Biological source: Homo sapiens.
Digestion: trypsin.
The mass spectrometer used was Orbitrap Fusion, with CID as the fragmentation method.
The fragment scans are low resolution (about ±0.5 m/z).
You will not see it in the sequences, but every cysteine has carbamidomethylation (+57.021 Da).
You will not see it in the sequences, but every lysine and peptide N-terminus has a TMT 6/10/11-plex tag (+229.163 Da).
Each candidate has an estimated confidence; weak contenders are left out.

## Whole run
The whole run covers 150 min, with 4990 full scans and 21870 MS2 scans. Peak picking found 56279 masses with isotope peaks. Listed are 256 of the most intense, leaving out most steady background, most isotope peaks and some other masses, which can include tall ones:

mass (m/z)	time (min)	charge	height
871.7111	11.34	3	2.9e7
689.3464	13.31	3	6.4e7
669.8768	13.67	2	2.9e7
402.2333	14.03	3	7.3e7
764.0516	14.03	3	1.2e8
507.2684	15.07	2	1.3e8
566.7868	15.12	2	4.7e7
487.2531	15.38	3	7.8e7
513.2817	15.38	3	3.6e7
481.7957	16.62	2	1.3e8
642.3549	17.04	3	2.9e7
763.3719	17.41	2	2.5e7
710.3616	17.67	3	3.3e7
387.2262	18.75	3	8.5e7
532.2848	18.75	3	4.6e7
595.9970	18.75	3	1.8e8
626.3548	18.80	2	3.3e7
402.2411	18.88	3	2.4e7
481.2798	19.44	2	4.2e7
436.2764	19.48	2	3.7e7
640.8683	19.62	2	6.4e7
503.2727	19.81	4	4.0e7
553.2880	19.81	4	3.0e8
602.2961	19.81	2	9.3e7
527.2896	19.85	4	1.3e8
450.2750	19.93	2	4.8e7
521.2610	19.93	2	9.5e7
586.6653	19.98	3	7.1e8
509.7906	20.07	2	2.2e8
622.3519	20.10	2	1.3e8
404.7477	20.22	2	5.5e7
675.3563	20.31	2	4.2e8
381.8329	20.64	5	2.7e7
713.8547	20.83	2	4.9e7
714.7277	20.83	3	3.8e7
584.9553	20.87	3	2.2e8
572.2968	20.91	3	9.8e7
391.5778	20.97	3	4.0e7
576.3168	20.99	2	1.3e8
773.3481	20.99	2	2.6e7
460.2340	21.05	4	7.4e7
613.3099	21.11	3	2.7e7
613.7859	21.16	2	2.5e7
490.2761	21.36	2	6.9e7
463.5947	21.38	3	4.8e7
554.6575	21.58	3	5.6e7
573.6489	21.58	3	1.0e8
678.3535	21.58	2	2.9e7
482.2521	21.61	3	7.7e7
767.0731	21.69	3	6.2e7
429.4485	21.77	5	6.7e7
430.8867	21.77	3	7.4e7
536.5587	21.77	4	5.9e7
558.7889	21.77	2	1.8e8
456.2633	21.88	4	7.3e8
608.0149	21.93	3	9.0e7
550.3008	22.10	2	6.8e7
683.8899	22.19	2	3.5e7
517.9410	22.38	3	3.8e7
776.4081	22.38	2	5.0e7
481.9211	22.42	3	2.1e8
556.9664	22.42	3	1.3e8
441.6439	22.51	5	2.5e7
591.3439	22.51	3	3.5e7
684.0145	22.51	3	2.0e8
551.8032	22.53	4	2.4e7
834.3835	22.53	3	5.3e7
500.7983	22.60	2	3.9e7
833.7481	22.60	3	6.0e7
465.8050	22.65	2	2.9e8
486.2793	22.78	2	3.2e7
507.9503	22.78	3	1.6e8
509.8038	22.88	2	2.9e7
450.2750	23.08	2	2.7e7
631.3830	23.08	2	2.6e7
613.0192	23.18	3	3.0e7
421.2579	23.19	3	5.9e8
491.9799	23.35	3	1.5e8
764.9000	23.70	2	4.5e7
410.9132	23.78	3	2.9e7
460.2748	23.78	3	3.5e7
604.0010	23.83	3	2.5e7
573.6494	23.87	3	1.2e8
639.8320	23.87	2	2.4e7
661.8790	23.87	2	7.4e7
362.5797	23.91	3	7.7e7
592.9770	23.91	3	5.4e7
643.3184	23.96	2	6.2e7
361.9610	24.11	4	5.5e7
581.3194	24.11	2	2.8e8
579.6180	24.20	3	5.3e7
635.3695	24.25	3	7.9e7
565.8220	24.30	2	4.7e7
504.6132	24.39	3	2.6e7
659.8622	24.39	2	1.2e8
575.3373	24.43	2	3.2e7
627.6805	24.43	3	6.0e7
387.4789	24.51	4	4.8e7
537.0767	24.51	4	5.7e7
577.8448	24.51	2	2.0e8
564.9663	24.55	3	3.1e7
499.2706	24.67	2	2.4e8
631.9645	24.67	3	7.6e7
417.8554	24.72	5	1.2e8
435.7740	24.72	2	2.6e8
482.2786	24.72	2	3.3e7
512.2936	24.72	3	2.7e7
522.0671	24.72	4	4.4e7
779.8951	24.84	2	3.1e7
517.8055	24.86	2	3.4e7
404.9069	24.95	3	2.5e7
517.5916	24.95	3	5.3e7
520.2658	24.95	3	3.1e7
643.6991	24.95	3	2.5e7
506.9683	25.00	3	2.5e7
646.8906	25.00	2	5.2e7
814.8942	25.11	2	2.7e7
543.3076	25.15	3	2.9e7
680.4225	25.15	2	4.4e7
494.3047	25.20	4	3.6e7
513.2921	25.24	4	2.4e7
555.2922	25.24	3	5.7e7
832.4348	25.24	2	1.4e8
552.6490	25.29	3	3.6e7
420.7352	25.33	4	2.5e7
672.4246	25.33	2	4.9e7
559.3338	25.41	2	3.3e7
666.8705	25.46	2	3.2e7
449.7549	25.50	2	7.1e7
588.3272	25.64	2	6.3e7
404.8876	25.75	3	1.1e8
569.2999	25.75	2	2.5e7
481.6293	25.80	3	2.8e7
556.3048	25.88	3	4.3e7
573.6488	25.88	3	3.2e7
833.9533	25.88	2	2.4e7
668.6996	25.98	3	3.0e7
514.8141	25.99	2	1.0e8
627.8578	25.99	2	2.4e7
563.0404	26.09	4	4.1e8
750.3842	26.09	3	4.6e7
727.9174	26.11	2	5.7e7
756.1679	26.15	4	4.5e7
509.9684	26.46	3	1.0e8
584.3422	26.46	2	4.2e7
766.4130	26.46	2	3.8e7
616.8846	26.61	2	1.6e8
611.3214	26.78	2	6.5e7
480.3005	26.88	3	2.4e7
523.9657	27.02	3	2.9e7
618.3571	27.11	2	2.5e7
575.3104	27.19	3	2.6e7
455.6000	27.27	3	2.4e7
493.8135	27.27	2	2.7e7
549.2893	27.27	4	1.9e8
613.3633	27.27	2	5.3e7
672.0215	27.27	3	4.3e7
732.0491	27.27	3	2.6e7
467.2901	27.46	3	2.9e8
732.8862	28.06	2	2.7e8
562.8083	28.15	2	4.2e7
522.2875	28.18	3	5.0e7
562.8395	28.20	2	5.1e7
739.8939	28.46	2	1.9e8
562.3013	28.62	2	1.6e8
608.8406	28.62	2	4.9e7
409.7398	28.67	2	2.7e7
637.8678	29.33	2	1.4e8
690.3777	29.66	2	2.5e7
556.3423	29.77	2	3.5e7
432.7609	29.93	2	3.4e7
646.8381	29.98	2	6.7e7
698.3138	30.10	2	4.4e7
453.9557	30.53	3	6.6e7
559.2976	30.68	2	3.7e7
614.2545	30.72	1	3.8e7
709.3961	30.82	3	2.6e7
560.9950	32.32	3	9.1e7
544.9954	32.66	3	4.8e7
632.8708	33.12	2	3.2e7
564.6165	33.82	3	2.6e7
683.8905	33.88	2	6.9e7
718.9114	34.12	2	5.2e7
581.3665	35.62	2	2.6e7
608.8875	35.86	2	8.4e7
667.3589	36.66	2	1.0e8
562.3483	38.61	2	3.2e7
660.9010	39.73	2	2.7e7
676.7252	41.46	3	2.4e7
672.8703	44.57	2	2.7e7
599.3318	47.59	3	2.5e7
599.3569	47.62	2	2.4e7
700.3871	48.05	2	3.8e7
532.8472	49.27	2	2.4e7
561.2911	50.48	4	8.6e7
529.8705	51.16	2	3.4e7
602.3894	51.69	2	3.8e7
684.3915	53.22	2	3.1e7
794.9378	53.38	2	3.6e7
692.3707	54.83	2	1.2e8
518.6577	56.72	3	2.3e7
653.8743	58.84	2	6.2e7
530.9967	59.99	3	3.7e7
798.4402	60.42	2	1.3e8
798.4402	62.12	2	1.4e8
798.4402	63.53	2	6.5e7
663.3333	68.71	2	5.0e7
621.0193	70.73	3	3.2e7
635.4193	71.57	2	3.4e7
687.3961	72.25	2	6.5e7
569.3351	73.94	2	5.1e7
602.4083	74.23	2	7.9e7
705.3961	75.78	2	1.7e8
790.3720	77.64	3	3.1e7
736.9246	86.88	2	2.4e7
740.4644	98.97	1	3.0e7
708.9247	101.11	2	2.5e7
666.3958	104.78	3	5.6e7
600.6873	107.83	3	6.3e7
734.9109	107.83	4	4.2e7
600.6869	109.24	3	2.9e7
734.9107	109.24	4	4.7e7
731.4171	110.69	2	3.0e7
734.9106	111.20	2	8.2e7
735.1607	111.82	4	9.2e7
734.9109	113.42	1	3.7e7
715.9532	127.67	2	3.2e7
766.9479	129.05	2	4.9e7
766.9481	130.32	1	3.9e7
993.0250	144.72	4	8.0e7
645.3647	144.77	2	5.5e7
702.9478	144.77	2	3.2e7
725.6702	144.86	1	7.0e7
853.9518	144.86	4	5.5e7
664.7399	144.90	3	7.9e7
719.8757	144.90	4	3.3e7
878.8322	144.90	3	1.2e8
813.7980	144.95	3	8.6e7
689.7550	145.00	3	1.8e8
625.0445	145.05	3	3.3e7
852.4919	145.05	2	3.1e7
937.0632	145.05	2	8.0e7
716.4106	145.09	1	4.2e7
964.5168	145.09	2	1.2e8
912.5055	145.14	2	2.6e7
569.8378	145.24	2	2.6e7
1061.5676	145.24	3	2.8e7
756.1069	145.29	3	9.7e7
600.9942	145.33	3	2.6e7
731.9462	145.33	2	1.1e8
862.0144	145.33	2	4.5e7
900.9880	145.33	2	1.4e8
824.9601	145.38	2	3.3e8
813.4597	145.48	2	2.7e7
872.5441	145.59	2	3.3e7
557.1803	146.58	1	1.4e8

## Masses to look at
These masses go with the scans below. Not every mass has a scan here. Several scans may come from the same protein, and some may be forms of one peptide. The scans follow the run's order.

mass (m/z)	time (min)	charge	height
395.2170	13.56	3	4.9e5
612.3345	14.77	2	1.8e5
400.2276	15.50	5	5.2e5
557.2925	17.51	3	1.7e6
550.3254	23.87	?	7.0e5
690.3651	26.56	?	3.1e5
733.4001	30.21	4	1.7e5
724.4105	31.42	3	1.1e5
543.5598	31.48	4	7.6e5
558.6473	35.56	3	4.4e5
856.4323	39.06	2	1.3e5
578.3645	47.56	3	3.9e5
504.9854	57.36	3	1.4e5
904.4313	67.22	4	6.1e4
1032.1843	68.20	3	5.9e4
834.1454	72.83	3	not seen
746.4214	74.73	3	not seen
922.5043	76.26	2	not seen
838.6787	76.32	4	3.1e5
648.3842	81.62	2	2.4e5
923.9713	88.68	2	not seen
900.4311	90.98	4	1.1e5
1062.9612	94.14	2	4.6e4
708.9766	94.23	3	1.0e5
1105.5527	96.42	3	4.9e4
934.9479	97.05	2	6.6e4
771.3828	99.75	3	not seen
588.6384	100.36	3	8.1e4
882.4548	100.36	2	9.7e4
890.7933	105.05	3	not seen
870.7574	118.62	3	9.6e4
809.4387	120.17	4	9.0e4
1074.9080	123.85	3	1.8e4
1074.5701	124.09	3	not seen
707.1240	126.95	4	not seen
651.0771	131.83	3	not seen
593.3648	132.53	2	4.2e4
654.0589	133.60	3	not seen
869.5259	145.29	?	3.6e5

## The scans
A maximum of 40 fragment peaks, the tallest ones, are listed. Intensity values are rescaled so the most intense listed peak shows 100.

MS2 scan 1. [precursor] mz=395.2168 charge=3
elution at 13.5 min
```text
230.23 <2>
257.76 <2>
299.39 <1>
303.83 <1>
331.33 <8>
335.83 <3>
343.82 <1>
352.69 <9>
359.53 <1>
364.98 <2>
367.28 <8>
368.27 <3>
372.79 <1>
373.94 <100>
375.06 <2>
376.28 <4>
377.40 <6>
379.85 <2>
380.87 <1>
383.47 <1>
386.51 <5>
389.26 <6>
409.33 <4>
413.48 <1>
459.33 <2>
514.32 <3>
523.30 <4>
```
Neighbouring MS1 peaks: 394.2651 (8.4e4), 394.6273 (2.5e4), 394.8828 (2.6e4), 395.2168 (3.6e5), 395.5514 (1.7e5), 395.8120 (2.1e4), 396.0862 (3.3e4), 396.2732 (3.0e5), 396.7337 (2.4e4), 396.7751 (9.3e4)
Top hit: HM(+15.99)RTHTR
Conf.: 90%
Matched peaks: 331.33 b(6)-H2O+++, 367.28 b(1), 368.27 b(1) 13C, 386.51 b(4)++, 409.33 y(6)++

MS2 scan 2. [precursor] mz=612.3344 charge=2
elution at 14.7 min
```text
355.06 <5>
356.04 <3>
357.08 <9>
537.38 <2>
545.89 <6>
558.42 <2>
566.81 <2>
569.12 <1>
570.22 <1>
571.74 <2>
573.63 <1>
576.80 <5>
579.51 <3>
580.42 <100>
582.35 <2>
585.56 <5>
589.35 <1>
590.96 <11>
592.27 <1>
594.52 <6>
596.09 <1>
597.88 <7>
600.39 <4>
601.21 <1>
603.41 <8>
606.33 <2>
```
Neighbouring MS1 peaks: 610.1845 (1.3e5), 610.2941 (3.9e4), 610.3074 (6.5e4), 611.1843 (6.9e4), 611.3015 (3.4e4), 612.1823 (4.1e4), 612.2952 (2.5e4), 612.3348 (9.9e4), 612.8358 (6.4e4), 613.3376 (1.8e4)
Top hit: AGITSAM(+15.99)ATR
Conf.: 60%
Matched peaks: none

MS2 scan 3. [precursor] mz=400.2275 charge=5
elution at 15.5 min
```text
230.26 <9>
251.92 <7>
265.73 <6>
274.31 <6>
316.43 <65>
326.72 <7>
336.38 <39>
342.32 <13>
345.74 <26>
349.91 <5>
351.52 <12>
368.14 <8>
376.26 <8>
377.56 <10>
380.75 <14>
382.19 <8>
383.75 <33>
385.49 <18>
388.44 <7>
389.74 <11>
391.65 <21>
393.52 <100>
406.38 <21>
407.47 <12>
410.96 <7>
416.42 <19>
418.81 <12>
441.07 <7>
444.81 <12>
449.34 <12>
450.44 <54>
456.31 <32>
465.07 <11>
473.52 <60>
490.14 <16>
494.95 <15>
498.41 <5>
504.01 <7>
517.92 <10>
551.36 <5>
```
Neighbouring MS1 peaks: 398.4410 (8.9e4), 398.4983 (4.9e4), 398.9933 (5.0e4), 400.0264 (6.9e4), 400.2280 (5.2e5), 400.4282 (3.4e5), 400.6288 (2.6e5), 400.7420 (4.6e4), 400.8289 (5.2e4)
Top hit: YHTINGHNAEVRK
Conf.: 35%
Matched peaks: 265.73 b(2)++, 316.43 b(3)++ or y(3)++, 376.26 y(1), 380.75 y(4)++ or y(8)+++, 416.42 y(5)++, 418.81 y(9)+++, 456.31 y(10)+++ or b(10)+++, 473.52 y(6)++

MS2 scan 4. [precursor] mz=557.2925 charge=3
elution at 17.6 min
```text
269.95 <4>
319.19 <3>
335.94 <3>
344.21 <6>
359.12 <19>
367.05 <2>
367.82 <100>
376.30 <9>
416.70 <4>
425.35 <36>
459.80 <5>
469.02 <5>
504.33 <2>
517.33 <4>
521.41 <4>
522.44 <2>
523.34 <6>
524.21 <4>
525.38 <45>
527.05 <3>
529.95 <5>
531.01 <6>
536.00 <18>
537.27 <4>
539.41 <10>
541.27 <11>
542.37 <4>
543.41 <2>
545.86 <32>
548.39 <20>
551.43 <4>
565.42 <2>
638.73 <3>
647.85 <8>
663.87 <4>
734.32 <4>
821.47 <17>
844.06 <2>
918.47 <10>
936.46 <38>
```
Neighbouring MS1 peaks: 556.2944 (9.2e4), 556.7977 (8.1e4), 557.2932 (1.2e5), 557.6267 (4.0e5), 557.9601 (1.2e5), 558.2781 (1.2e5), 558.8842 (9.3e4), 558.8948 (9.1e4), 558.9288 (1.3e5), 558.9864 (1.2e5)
Top hit: NPPPN(+0.98)ADPNM(+15.99)K
Conf.: 90%
Matched peaks: 319.19 y(3)++, 344.21 b(1), 367.82 y(4)++, 376.30 y(1), 425.35 y(5)++, 459.80 b(7)-H2O++, 517.33 b(8)++, 523.34 y(2), 565.42 b(9)-H2O++, 647.85 b(10)++, 663.87 y(10)++, 734.32 y(4), 821.47 b(6), 918.47 b(7)-H2O, 936.46 b(7)

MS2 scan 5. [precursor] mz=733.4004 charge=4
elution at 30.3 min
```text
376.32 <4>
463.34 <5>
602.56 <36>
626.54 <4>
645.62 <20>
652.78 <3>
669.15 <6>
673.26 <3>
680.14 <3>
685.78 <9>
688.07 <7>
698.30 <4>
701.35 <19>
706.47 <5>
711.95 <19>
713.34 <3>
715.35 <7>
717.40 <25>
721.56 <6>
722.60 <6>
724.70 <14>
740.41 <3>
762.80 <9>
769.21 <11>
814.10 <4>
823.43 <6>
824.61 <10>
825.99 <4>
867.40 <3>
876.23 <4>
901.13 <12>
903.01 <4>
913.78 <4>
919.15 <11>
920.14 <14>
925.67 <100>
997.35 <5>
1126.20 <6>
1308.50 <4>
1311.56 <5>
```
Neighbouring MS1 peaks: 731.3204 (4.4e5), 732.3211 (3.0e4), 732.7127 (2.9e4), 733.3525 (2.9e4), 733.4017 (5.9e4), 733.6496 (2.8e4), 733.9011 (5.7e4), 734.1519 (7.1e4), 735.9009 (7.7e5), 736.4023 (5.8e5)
Top hit: TEGETEVKKDEAGENYSK
Conf.: 99%
Matched peaks: 376.32 y(1), 463.34 y(2), 602.56 b(10)+++, 645.62 b(11)+++, 652.78 y(11)+++, 685.78 y(12)+++, 740.41 y(4), 769.21 b(15)+++, 824.61 y(16)+++, 876.23 b(6), 903.01 b(10)++, 997.35 y(7)

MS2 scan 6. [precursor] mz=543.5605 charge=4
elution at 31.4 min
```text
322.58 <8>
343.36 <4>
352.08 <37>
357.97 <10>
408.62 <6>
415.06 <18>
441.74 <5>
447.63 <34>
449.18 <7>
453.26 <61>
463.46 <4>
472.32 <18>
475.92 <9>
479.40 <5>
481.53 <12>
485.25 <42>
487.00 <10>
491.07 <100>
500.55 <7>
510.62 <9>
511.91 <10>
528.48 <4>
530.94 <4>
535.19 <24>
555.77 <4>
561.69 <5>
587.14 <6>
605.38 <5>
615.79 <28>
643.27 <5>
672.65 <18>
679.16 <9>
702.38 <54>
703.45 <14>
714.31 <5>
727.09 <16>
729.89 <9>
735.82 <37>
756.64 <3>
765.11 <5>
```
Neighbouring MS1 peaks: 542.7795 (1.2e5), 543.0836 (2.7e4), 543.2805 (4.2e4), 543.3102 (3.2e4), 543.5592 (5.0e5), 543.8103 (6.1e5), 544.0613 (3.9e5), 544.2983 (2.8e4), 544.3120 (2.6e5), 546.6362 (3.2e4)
Top hit: HFEANNGKLPDNK
Conf.: 99%
Matched peaks: 357.97 b(4)++, 415.06 b(5)++, 453.26 b(8)+++, 487.00 y(9)+++, 510.62 y(10)+++, 605.38 y(3), 615.79 y(7)++, 643.27 b(3), 672.65 y(8)++, 679.16 b(8)++, 702.38 y(4), 703.45 y(4) 13C, 714.31 b(4), 729.89 y(9)++, 735.82 b(9)++, 765.11 y(10)++

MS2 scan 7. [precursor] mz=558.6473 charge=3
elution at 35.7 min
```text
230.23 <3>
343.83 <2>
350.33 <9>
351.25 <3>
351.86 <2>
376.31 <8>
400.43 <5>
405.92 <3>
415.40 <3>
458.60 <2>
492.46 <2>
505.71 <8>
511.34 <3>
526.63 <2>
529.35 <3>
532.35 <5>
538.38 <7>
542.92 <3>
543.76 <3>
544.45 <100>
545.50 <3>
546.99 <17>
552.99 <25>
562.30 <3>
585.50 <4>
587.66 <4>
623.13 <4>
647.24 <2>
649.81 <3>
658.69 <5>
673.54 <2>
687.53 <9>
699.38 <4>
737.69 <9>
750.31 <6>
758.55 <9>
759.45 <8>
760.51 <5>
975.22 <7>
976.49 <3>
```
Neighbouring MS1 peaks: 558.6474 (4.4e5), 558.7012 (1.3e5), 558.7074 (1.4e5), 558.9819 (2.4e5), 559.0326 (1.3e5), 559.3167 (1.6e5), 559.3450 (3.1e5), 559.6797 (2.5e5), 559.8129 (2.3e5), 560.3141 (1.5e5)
Top hit: APIFTSEHGEK
Conf.: 99%
Matched peaks: 350.33 y(4)++, 376.31 y(1), 511.34 b(3), 544.45 y(3)-H2O, 545.50 y(3)-H2O 13C, 552.99 prec-H2O+++, 562.30 y(3), 585.50 b(9)++, 649.81 b(10)++, 687.53 y(10)++, 699.38 y(4)

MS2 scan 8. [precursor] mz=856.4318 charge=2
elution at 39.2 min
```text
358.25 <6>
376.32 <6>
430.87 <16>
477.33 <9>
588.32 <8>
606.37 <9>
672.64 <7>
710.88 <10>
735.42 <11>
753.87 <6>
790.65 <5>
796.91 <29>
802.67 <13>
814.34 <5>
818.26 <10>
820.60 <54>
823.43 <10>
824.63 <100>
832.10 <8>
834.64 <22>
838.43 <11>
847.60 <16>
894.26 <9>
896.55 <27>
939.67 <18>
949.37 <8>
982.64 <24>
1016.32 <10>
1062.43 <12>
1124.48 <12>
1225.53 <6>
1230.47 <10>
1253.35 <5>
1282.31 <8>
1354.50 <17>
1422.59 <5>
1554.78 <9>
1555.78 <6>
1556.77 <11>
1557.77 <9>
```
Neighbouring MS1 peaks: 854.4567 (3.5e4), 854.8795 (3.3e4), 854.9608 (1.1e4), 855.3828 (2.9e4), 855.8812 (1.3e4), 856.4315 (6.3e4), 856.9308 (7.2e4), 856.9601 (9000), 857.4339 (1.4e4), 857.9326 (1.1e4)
Top hit: QTETEMLYGSAPR
Conf.: 99%
Matched peaks: 358.25 b(1), 588.32 b(3), 818.26 b(5), 847.60 prec-H2O++, 894.26 y(8), 949.37 b(6), 1062.43 b(7), 1124.48 y(10), 1225.53 b(8), 1253.35 y(11), 1282.31 b(9), 1354.50 y(12), 1422.59 b(11)-H2O

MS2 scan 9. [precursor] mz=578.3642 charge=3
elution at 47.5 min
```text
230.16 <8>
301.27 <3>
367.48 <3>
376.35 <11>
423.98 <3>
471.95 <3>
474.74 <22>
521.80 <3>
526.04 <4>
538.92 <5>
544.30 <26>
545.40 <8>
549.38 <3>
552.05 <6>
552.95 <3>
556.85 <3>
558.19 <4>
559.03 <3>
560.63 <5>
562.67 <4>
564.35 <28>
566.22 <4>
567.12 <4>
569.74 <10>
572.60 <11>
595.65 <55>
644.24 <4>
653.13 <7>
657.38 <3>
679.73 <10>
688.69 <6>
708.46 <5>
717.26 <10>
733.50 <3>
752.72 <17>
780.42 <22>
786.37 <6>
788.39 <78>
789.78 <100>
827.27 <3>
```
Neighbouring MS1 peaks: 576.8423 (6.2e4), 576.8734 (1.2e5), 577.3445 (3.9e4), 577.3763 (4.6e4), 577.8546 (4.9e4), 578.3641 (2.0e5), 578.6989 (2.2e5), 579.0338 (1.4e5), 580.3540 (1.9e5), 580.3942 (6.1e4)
Top hit: AQDIETLKK
Conf.: 99%
Matched peaks: 301.27 b(1), 376.35 y(1), 474.74 y(4)++, 538.92 y(5)++, 544.30 b(3), 545.40 b(3) 13C, 572.60 prec-H2O+++, 595.65 y(6)++, 653.13 y(7)++, 657.38 b(4), 679.73 b(8)++, 717.26 y(8)++, 733.50 y(2), 786.37 b(5)

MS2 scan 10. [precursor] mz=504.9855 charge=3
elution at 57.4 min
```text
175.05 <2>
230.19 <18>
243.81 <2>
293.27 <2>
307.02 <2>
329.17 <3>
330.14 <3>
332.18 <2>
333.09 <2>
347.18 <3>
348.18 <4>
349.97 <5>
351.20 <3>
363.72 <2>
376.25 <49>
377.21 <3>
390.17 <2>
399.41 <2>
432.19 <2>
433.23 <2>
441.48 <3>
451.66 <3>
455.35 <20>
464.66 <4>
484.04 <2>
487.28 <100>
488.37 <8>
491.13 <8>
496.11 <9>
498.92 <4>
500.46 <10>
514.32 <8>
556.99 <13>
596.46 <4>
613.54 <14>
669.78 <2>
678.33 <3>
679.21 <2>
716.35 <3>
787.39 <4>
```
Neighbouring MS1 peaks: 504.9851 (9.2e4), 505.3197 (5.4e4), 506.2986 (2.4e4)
Top hit: RQVIASDLIIR
Conf.: 99%
Matched peaks: 175.05 y(1), 363.72 b(4)++, 399.41 b(5)++, 500.46 y(9)++ or b(7)++, 514.32 y(4) or b(2), 556.99 b(8)++, 613.54 b(9)++, 716.35 y(6), 787.39 y(7)

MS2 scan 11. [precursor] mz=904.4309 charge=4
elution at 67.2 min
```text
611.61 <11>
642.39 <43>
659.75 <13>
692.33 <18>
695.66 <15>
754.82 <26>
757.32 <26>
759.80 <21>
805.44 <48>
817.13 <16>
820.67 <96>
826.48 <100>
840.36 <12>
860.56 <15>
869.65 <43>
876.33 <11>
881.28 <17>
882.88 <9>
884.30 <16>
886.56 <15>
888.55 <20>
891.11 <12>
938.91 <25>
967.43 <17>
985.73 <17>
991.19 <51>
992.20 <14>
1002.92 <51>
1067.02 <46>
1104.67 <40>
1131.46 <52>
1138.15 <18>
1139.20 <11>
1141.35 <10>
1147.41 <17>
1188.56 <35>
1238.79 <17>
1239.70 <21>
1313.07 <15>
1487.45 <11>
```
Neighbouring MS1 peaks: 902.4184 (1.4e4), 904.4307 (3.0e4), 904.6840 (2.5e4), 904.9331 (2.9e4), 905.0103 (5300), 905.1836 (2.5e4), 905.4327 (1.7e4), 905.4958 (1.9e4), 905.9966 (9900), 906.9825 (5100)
Top hit: VYPEKDQAENEDGAQENTFSM(+15.99)DPQLER
Conf.: 99%
Matched peaks: 642.39 y(5), 659.75 b(7)++, 695.66 b(8)++, 757.32 y(6), 759.80 b(9)++, 817.13 b(10)++, 869.65 y(15)++, 881.28 b(11)++, 938.91 b(12)++, 967.43 b(13)++, 991.19 y(8), 1002.92 b(14)++, 1067.02 b(15)++, 1131.46 b(16)++, 1188.56 b(17)++, 1313.07 b(19)++, 1487.45 b(22)++

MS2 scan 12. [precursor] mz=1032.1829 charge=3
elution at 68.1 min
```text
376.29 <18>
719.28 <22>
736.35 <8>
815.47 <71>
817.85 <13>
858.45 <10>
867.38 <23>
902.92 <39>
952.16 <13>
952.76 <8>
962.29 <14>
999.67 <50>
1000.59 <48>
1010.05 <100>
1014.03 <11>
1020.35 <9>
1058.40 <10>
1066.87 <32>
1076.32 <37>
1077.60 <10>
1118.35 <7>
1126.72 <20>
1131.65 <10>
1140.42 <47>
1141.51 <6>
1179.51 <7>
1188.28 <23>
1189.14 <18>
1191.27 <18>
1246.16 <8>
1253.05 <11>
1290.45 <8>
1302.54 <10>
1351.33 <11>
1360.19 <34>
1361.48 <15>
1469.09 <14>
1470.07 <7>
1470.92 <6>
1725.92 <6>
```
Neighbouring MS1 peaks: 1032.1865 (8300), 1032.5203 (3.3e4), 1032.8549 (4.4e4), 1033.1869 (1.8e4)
Top hit: SSAEDRSPENTGSSVAVDNFPQVDK
Conf.: 99%
Matched peaks: 376.29 y(1), 719.28 b(5), 815.47 y(5), 817.85 b(14)++ or y(13)++, 858.45 b(15)-H2O++, 867.38 b(15)++, 902.92 b(16)++, 952.16 b(17)++, 962.29 y(6) or b(7), 1010.05 b(18)++, 1066.87 y(18)++ or b(19)++, 1076.32 y(7), 1140.42 b(20)++, 1179.51 y(20)-H2O++, 1188.28 b(9), 1191.27 y(8), 1246.16 y(21)++, 1253.05 b(22)++, 1290.45 y(9), 1302.54 b(23)++ or b(10), 1351.33 b(24)-H2O++ or b(24)-NH3++, 1360.19 b(24)++, 1361.48 y(10)

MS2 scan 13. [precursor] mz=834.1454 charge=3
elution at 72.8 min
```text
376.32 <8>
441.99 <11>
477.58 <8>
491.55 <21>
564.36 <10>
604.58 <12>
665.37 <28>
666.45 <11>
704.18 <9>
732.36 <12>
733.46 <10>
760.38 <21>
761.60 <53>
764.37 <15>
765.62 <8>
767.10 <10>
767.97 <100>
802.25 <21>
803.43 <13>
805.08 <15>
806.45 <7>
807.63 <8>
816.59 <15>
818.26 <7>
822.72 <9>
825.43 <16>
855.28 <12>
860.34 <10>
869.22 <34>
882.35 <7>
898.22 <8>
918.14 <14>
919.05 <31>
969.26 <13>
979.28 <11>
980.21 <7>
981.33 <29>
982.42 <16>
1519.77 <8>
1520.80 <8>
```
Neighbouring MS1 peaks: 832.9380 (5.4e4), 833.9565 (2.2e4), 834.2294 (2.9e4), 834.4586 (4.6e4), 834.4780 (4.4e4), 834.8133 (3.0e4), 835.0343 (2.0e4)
Top hit: RLGAAALVPEAQDSQVTSTK
Conf.: 99%
Matched peaks: 376.32 y(1), 441.99 b(7)++, 491.55 b(8)++, 564.36 y(3), 604.58 b(10)++, 665.37 y(4), 666.45 y(4) 13C, 704.18 b(12)++, 760.38 y(12)++, 761.60 b(13)++, 764.37 y(5), 805.08 b(14)++, 860.34 b(15)-NH3++ or b(15)-H2O++, 869.22 b(15)++, 882.35 b(7), 969.26 b(17)++, 979.28 y(7), 980.21 y(7) 13C, 981.33 b(8), 982.42 b(8) 13C, 1519.77 y(12), 1520.80 y(12) 13C

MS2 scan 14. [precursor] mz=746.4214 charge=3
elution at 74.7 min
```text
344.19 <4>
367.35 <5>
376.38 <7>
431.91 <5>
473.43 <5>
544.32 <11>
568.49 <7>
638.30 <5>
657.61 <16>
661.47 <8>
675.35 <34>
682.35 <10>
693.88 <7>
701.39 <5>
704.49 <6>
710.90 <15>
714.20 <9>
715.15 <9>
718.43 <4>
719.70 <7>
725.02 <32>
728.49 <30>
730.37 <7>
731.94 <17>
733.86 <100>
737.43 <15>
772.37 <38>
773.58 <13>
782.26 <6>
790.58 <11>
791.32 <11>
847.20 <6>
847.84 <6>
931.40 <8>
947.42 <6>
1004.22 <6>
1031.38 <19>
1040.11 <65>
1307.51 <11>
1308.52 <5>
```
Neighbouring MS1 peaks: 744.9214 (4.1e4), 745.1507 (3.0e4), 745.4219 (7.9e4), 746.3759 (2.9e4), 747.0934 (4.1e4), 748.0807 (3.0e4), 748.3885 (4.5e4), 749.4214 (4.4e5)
Top hit: NSLLN(+0.98)GSWGSEEKK
Conf.: 90%
Alternatives: NSLLNGSWGSEEKK picked at isotope +1 - 5%
Matched peaks, assuming the first: 344.19 b(1), 367.35 y(2)++, 376.38 y(1), 431.91 y(3)++, 544.32 b(3), 568.49 y(6)++, 657.61 b(4), 661.47 y(7)++, 733.86 y(9)++ or y(2), 772.37 b(5), 791.32 y(10)++, 847.84 y(11)++, 931.40 b(13)++

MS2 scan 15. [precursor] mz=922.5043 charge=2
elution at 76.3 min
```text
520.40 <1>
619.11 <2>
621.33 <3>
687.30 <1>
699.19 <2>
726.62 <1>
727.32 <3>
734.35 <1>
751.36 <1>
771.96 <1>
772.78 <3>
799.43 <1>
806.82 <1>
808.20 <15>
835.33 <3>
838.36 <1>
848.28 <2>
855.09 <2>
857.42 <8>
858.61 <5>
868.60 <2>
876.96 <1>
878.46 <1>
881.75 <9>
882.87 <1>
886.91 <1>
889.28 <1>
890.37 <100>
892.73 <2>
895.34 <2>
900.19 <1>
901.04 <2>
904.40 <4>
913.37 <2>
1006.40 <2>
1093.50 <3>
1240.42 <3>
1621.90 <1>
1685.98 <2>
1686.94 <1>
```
Top hit: NM(+15.99)LFSGTNITSGK
Conf.: 90%
Matched peaks: 621.33 y(4), 895.34 b(6), 913.37 prec-H2O++, 1006.40 y(8), 1240.42 y(10)

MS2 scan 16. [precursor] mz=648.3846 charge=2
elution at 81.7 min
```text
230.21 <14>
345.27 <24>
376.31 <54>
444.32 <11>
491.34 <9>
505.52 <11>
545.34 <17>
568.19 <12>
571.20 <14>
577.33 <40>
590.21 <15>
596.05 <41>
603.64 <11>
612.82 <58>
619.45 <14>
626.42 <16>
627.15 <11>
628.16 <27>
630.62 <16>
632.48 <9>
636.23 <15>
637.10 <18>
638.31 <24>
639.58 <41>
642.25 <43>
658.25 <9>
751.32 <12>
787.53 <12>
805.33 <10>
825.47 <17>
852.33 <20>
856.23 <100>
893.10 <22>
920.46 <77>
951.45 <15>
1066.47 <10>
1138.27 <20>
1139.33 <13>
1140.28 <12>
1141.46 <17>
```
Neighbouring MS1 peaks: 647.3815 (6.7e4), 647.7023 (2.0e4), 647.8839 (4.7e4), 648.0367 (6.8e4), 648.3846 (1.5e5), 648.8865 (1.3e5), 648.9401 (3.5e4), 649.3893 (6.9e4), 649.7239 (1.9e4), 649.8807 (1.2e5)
Top hit: DVTIFDK
Conf.: 99%
Matched peaks: 345.27 b(1), 376.31 y(1), 444.32 b(2), 491.34 y(2), 545.34 b(3), 638.31 y(3), 639.58 prec-H2O++, 658.25 b(4), 751.32 y(4), 787.53 b(5)-H2O, 805.33 b(5), 852.33 y(5), 920.46 b(6), 951.45 y(6)

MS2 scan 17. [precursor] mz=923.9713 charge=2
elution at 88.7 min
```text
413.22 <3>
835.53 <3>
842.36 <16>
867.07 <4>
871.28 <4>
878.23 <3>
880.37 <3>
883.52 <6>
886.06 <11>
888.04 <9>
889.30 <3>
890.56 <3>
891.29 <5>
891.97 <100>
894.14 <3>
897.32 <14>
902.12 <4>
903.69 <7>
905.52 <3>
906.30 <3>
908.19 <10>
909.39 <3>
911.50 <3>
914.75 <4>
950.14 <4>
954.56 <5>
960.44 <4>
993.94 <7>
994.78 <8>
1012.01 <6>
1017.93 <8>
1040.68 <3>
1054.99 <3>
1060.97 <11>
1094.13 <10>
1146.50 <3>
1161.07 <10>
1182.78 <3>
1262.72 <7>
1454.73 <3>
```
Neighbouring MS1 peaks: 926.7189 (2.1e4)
Top hit: LM(+15.99)GCQDILENVPGR
Conf.: 60%
Matched peaks: 835.53 b(5), 880.37 y(8)-NH3, 897.32 y(8)

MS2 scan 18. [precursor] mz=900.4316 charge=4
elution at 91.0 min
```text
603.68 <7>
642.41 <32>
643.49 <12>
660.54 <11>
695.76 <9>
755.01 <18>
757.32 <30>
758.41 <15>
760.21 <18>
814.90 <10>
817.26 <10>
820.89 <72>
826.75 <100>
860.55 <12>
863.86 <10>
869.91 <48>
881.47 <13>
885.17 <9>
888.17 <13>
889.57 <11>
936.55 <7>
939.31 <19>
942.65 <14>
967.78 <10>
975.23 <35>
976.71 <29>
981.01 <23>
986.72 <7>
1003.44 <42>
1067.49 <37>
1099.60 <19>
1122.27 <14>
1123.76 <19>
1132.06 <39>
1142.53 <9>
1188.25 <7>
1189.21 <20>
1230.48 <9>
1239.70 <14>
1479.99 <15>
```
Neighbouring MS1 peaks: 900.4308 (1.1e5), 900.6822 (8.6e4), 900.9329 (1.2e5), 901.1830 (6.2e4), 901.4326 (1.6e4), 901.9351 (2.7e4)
Relative to scan 11, this peptide measures about 16.00 Da lighter. Shared peaks include that scan's b(10)++, b(11)++, b(12)++, b(13)++, b(15)++, b(17)++, y(5) and y(6). Shifted by that mass: scan 11's y(8) to 975.23.
Top hit: VYPEKDQAENEDGAQENTFSMDPQLER
Conf.: 99%
Matched peaks: 642.41 y(5), 643.49 y(5) 13C, 757.32 y(6), 758.41 y(6) 13C, 760.21 b(9)++, 817.26 b(10)++, 881.47 b(11)++, 888.17 y(7), 939.31 b(12)++, 967.78 b(13)++, 975.23 y(8), 1003.44 b(14)++, 1067.49 b(15)++, 1122.27 y(9), 1188.25 b(17)++

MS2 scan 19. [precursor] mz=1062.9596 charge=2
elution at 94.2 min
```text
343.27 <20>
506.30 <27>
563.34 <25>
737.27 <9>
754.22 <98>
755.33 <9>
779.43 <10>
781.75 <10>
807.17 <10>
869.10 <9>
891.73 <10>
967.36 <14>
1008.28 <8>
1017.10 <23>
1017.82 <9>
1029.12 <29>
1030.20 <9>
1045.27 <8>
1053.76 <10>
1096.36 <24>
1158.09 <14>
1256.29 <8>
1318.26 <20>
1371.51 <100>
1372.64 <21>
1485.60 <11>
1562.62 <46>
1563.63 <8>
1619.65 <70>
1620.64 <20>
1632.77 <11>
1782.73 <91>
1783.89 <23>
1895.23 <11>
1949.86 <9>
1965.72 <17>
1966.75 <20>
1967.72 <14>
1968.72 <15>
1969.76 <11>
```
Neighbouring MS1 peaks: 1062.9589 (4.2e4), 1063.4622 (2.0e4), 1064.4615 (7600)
Top hit: IYGPFCECDNFSCAR
Conf.: 99%
Matched peaks: 343.27 b(1), 506.30 b(2), 563.34 b(3), 737.27 y(6)-NH3, 754.22 y(6), 755.33 y(6) 13C, 779.43 a(5), 781.75 y(12)++, 807.17 b(5), 869.10 y(7), 891.73 y(14)++, 967.36 b(6), 1029.12 y(8), 1030.20 y(8) 13C, 1053.76 prec-H2O++, 1096.36 b(7), 1256.29 b(8), 1318.26 y(10), 1371.51 b(9), 1372.64 b(9) 13C, 1485.60 b(10), 1562.62 y(12), 1563.63 y(12) 13C, 1619.65 y(13), 1620.64 y(13) 13C, 1632.77 b(11), 1782.73 y(14), 1783.89 y(14) 13C

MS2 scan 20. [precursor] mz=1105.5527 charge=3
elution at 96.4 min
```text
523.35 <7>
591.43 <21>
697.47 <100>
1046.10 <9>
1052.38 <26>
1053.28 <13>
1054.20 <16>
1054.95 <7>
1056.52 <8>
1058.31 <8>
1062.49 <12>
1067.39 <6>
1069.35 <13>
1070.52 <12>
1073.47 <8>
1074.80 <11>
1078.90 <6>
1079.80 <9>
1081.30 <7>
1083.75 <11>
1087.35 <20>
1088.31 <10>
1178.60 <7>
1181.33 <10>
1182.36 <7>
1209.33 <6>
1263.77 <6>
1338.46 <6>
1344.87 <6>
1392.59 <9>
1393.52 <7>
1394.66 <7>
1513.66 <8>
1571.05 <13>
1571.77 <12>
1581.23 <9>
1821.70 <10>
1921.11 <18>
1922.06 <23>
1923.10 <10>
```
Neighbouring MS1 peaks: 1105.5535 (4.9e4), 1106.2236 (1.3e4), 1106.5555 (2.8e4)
Top hit: SQSEYKPDTPQSGLEYSGIQELEDR
Conf.: 90%
Matched peaks: 523.35 y(9)++, 591.43 b(6)++, 697.47 b(8)++, 1046.10 y(9), 1058.31 y(19)-H2O++, 1067.39 y(19)++, 1178.60 b(17)++, 1181.33 b(6), 1182.36 b(6) 13C, 1209.33 y(10), 1263.77 b(19)++, 1338.46 y(11), 1392.59 b(21)++ or y(22)++, 1513.66 b(23)++, 1571.05 b(24)++

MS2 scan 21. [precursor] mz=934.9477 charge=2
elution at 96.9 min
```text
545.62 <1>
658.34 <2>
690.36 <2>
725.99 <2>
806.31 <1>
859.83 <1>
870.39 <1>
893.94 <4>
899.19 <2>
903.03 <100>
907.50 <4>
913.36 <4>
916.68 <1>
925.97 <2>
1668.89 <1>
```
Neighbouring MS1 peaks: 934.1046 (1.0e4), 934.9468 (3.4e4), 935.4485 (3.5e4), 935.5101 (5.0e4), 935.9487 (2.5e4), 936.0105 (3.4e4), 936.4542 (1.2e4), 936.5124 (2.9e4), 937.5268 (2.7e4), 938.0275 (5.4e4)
Top hit: SGGGGLM(+15.99)EEMNAMLAR
Conf.: 55%
Matched peaks: 806.31 y(7)

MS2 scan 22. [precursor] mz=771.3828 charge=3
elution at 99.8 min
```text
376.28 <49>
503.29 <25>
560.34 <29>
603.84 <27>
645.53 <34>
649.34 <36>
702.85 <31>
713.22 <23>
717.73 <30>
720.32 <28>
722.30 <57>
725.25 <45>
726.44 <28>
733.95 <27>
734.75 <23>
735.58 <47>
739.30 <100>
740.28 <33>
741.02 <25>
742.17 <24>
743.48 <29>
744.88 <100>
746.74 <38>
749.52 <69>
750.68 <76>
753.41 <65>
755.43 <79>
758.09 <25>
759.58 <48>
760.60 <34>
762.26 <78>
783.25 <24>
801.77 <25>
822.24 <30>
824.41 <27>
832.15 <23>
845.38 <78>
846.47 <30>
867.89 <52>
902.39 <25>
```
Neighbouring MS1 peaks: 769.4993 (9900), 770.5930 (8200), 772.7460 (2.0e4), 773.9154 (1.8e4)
Top hit: MHMEDGIYTCPVCIK
Conf.: 99%
Matched peaks: 376.28 y(1), 503.29 y(6)++, 603.84 b(8)++, 649.34 y(3), 720.32 y(10)++, 783.25 b(11)++, 832.15 b(12)++, 845.38 y(5), 846.47 y(5) 13C, 902.39 a(6)

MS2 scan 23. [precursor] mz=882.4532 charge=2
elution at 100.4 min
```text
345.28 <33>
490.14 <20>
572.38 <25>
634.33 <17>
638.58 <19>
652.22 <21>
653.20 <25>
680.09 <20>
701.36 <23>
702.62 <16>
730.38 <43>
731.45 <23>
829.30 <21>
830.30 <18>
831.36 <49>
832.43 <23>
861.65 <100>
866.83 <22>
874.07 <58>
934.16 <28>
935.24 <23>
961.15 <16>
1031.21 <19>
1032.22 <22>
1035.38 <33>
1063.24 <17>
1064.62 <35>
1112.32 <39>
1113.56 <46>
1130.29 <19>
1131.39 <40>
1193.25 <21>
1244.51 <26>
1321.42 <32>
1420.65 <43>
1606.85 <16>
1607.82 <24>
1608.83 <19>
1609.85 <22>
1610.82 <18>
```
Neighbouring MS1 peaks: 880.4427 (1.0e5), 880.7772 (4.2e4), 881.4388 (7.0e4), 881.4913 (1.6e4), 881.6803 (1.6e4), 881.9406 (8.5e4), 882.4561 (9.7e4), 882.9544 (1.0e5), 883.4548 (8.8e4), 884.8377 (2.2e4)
Top hit: DVQEQMAVLMQSR
Conf.: 99%
Matched peaks: 345.28 b(1), 572.38 b(3), 634.33 y(5), 701.36 b(4), 829.30 b(5), 1113.56 b(8)-NH3

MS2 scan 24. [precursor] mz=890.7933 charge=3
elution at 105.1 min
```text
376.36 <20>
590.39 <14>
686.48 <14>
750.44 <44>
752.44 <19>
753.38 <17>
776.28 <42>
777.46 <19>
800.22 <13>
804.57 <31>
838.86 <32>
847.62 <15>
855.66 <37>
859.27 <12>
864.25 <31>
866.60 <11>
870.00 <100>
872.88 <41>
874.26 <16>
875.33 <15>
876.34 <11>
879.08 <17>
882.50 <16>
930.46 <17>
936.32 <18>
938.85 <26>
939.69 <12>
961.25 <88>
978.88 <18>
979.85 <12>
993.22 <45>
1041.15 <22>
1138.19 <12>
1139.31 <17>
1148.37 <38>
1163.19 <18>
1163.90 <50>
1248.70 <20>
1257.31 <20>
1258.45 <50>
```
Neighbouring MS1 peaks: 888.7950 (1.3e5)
Top hit: YEIDTGEETKFVNPEDVAR
Conf.: 90%
Matched peaks: 686.48 y(6), 750.44 b(4), 800.22 y(7), 936.32 b(12)++, 961.25 y(15)++, 993.22 b(13)++, 1163.90 b(16)++, 1248.70 b(18)++

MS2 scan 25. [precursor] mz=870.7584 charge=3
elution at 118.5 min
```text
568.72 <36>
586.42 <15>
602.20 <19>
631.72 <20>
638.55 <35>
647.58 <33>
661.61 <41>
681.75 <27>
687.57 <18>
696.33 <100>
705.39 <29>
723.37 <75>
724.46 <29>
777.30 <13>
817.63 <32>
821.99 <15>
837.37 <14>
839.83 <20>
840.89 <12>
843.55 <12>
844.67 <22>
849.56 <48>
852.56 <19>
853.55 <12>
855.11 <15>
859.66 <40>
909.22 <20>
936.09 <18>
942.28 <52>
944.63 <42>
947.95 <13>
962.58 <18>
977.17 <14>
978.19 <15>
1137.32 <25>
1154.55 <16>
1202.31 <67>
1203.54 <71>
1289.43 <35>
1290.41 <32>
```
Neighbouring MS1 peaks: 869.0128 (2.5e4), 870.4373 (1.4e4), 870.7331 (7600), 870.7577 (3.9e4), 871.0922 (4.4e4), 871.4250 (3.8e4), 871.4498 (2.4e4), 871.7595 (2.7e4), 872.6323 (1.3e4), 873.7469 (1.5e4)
Top hit: LNEHPSNNWSPQLSYFEYR
Conf.: 99%
Matched peaks: 602.20 y(9)++, 661.61 b(9)++, 723.37 b(4), 724.46 b(4) 13C, 777.30 y(5), 817.63 b(12)++, 852.56 y(13)++, 944.63 y(15)++, 977.17 y(7), 1137.32 b(17)++, 1202.31 y(9), 1289.43 y(10), 1290.41 y(10) 13C

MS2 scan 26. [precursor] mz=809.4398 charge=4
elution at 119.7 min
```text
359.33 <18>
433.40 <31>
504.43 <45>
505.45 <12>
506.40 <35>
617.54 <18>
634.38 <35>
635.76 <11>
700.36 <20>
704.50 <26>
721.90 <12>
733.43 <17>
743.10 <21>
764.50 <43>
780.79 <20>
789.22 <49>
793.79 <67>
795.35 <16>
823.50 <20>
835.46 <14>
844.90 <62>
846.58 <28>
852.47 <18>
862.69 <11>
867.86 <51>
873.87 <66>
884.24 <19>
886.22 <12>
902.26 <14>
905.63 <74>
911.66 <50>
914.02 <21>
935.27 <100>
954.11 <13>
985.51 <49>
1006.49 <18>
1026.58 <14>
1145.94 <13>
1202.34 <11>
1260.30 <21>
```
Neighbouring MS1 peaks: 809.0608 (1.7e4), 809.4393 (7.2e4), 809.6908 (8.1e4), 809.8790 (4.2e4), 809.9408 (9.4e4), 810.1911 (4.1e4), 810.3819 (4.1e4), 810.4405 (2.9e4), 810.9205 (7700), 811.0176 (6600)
Top hit: SRAEAESM(+15.99)YQIKYEELQSLAGK
Conf.: 99%
Matched peaks: 359.33 y(1)-NH3, 433.40 y(2), 504.43 y(3), 505.45 y(3) 13C, 617.54 y(4), 635.76 b(9)++, 704.50 y(5), 764.50 b(15)+++, 844.90 b(17)+++, 862.69 y(11)++, 873.87 b(18)+++, 935.27 b(12)++, 954.11 b(21)+++, 1145.94 b(15)++, 1202.34 b(16)++

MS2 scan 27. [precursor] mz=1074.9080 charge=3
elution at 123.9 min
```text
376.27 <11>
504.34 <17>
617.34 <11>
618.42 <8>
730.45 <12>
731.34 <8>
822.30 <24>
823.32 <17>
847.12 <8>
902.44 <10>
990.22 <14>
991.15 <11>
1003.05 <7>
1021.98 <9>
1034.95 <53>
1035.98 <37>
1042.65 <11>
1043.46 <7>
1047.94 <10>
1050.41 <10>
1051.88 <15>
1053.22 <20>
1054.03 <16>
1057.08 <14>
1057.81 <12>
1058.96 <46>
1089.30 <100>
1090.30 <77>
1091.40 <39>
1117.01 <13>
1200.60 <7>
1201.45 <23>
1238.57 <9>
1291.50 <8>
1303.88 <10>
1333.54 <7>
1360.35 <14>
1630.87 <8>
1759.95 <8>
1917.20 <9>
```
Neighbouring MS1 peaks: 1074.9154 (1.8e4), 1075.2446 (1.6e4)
Top hit: AAQGPPAPAVPPNTDVM(+15.99)ACTQTALLQK picked at isotope +1
Conf.: 55%
Alternatives: AAQGPPAPAVPPN(+0.98)TDVM(+15.99)ACTQTALLQK - 10%; AAQGPPAPAVPP(+15.99)NTDVMACTQTALLQK picked at isotope +1 - 10%; AAQGPPAPAVP(+15.99)PNTDVMACTQTALLQK picked at isotope +1 - 10%
Matched peaks, assuming the first: 376.27 y(1), 504.34 y(2), 617.34 y(3), 730.45 y(4), 822.30 b(7), 902.44 y(6), 1089.30 b(10), 1090.30 b(10) 13C, 1117.01 y(18)++, 1200.60 y(20)++, 1291.50 y(9), 1333.54 y(23)++

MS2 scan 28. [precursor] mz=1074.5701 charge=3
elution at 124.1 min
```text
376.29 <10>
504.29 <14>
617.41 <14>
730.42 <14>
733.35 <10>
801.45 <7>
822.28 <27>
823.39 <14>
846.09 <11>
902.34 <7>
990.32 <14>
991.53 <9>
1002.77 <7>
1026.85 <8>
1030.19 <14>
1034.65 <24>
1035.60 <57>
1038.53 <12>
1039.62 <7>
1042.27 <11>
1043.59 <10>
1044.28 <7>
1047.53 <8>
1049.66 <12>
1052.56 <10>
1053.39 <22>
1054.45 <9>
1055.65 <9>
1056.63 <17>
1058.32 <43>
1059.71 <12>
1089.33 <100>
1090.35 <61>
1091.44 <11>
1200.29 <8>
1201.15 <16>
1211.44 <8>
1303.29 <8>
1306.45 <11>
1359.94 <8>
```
Top hit: AAQGPPAPAVPPNTDVM(+15.99)ACTQTALLQK
Conf.: 90%
Matched peaks: 376.29 y(1), 504.29 y(2), 617.41 y(3), 730.42 y(4), 733.35 b(6)-H2O, 801.45 y(5), 822.28 b(7), 823.39 b(7) 13C, 990.32 b(9), 1058.32 y(17)-H2O++ or y(17)-NH3++, 1089.33 b(10), 1090.35 b(10) 13C, 1200.29 y(20)++, 1211.44 b(22)++, 1303.29 b(24)++, 1359.94 b(25)++

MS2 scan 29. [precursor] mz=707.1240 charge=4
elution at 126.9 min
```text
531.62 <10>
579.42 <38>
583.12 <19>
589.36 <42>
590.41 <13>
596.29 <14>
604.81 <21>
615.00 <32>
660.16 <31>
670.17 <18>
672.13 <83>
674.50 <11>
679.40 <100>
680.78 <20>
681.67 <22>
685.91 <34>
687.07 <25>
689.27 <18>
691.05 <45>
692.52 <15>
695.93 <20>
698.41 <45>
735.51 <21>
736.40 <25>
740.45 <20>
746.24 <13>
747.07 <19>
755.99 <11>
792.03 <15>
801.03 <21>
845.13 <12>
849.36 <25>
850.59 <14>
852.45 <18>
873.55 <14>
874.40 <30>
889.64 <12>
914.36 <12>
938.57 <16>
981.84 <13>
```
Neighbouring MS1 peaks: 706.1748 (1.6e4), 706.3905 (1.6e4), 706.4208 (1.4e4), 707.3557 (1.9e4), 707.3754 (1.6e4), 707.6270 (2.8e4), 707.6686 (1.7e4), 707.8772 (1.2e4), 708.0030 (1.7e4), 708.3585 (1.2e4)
Top hit: LFVPYTEM(+15.99)EIENEQVEKPR
Conf.: 90%
Matched peaks: 589.36 b(3), 590.41 b(3) 13C, 615.00 y(8)++, 679.40 y(9)++, 849.36 b(5), 874.40 y(12)++, 938.57 y(13)++

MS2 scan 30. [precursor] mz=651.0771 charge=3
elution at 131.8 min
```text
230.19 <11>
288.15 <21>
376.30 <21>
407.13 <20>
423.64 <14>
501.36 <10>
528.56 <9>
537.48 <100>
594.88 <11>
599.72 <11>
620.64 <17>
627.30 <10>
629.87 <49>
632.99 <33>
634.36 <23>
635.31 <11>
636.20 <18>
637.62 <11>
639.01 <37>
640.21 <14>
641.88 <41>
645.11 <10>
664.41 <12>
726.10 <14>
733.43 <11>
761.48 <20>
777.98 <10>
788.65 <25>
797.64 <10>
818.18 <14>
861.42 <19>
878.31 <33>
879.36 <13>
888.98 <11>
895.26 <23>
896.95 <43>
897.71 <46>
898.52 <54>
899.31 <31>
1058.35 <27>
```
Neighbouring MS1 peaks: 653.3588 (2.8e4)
Top hit: SLAYVDNILKK
Conf.: 99%
Matched peaks: 376.30 y(1), 501.36 b(3), 537.48 y(5)++, 594.88 y(6)++, 664.41 b(4), 726.10 y(8)++, 733.43 y(2), 761.48 y(9)++, 788.65 b(10)++, 818.18 y(10)++, 878.31 b(6), 879.36 b(6) 13C

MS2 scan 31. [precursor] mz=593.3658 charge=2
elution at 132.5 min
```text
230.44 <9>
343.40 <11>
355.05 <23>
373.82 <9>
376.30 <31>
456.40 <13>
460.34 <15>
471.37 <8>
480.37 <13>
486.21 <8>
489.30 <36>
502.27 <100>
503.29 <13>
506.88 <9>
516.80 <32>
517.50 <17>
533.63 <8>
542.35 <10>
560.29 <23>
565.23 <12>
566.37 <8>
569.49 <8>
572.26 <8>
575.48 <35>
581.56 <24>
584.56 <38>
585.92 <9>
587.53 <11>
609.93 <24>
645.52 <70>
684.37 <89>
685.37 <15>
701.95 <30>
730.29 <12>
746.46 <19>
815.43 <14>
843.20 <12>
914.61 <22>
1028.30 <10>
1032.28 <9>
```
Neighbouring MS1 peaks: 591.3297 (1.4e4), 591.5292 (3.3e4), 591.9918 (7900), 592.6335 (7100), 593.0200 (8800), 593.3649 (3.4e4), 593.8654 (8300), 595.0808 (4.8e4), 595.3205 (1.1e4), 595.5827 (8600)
Top hit: LLIDMVPR
Conf.: 99%
Matched peaks: 456.40 b(2), 502.27 y(4), 503.29 y(4) 13C, 569.49 b(3), 584.56 prec-H2O++, 684.37 b(4), 685.37 b(4) 13C, 730.29 y(6), 815.43 b(5), 914.61 b(6)

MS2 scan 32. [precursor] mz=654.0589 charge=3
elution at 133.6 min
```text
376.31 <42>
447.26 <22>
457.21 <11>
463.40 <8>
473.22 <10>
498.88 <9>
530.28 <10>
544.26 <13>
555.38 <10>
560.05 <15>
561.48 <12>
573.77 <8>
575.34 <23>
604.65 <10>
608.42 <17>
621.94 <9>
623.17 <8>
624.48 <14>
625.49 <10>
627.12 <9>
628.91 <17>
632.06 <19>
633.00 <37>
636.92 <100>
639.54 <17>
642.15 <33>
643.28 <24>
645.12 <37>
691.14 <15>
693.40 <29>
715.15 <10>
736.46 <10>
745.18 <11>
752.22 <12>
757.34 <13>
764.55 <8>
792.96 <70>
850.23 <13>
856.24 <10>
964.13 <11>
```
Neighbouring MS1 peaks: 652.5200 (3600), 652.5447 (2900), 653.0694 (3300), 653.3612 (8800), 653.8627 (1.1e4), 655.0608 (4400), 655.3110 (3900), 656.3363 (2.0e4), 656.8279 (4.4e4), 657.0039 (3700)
Top hit: ITITVVCAQGLQAK
Conf.: 99%
Matched peaks: 376.31 y(1), 447.26 y(2), 473.22 y(7)++, 575.34 y(3), 608.42 b(9)++, 636.92 b(10)++, 693.40 b(11)++ or y(11)-H2O++, 757.34 b(5) or b(12)++, 792.96 b(13)++

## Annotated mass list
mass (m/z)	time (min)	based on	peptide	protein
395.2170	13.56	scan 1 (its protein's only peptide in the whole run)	HM(+15.99)RTHTR	ZNF555 (rests on one peptide)
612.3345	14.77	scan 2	AGITSAM(+15.99)ATR (uncertain)	UNC13B, if the peptide is right
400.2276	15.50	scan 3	YHTINGHNAEVRK (only a guess)	HNRNPA2B1, if the peptide is right
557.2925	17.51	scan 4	NPPPN(+0.98)ADPNM(+15.99)K	FUBP1
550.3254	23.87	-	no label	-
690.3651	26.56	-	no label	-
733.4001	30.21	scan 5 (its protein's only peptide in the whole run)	TEGETEVKKDEAGENYSK	STRBP (rests on one peptide)
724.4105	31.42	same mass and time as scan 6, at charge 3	HFEANNGKLPDNK	LARS1
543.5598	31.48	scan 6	HFEANNGKLPDNK	LARS1
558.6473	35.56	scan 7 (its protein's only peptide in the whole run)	APIFTSEHGEK	NCK2 (rests on one peptide)
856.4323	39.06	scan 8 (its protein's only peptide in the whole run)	QTETEMLYGSAPR	PRC1 (rests on one peptide)
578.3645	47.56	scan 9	AQDIETLKK	SUPT6H
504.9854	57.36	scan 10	RQVIASDLIIR	LRP2
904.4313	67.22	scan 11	VYPEKDQAENEDGAQENTFSM(+15.99)DPQLER	DNM2
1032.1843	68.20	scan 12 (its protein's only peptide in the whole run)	SSAEDRSPENTGSSVAVDNFPQVDK	CCDC186 (rests on one peptide)
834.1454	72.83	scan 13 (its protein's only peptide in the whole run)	RLGAAALVPEAQDSQVTSTK	C19orf47 (rests on one peptide)
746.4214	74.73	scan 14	NSLLN(+0.98)GSWGSEEKK	LGALS4
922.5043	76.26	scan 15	NM(+15.99)LFSGTNITSGK	ATP2A3
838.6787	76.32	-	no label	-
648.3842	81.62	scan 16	DVTIFDK	LRP2
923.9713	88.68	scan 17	LM(+15.99)GCQDILENVPGR (uncertain)	PKN2, if the peptide is right
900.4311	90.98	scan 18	VYPEKDQAENEDGAQENTFSMDPQLER	DNM2
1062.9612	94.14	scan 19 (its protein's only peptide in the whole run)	IYGPFCECDNFSCAR	ITGB5 (rests on one peptide)
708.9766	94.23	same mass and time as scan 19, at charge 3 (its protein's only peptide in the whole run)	IYGPFCECDNFSCAR	ITGB5 (rests on one peptide)
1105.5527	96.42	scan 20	SQSEYKPDTPQSGLEYSGIQELEDR	PKN2
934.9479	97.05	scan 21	SGGGGLM(+15.99)EEMNAMLAR (uncertain)	VASP, if the peptide is right
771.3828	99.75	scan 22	MHMEDGIYTCPVCIK	RLF
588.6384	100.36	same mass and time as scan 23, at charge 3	DVQEQMAVLMQSR	RABEP1
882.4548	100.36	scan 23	DVQEQMAVLMQSR	RABEP1
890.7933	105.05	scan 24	YEIDTGEETKFVNPEDVAR	HSPA14
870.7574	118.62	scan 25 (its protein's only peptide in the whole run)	LNEHPSNNWSPQLSYFEYR	LAMC2 (rests on one peptide)
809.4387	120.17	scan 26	SRAEAESM(+15.99)YQIKYEELQSLAGK	KRT8 (or a close relative)
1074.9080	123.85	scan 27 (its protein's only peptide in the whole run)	AAQGPPAPAVPPNTDVM(+15.99)ACTQTALLQK picked at isotope +1 (modification uncertain)	ZNRD2 (rests on one peptide)
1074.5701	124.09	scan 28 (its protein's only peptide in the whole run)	AAQGPPAPAVPPNTDVM(+15.99)ACTQTALLQK	ZNRD2 (rests on one peptide)
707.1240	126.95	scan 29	LFVPYTEM(+15.99)EIENEQVEKPR	CHM
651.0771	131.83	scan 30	SLAYVDNILKK	PKN2
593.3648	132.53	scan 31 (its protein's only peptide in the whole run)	LLIDMVPR	TMEM163 (rests on one peptide)
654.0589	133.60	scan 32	ITITVVCAQGLQAK	UNC13B
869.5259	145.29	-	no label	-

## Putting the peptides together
- Scans 10 and 16: 2 peptides of Low-density lipoprotein receptor-related protein 2 (LRP2, P98164). These scans cover residues 1633-1643 and 2325-2331 of its 4655 residues.
- Scans 20 and 30: 2 peptides of Serine/threonine-protein kinase N2 (PKN2, Q16513). These scans cover residues 78-88 and 620-644 of its 984 residues. Scan 17 may belong here too.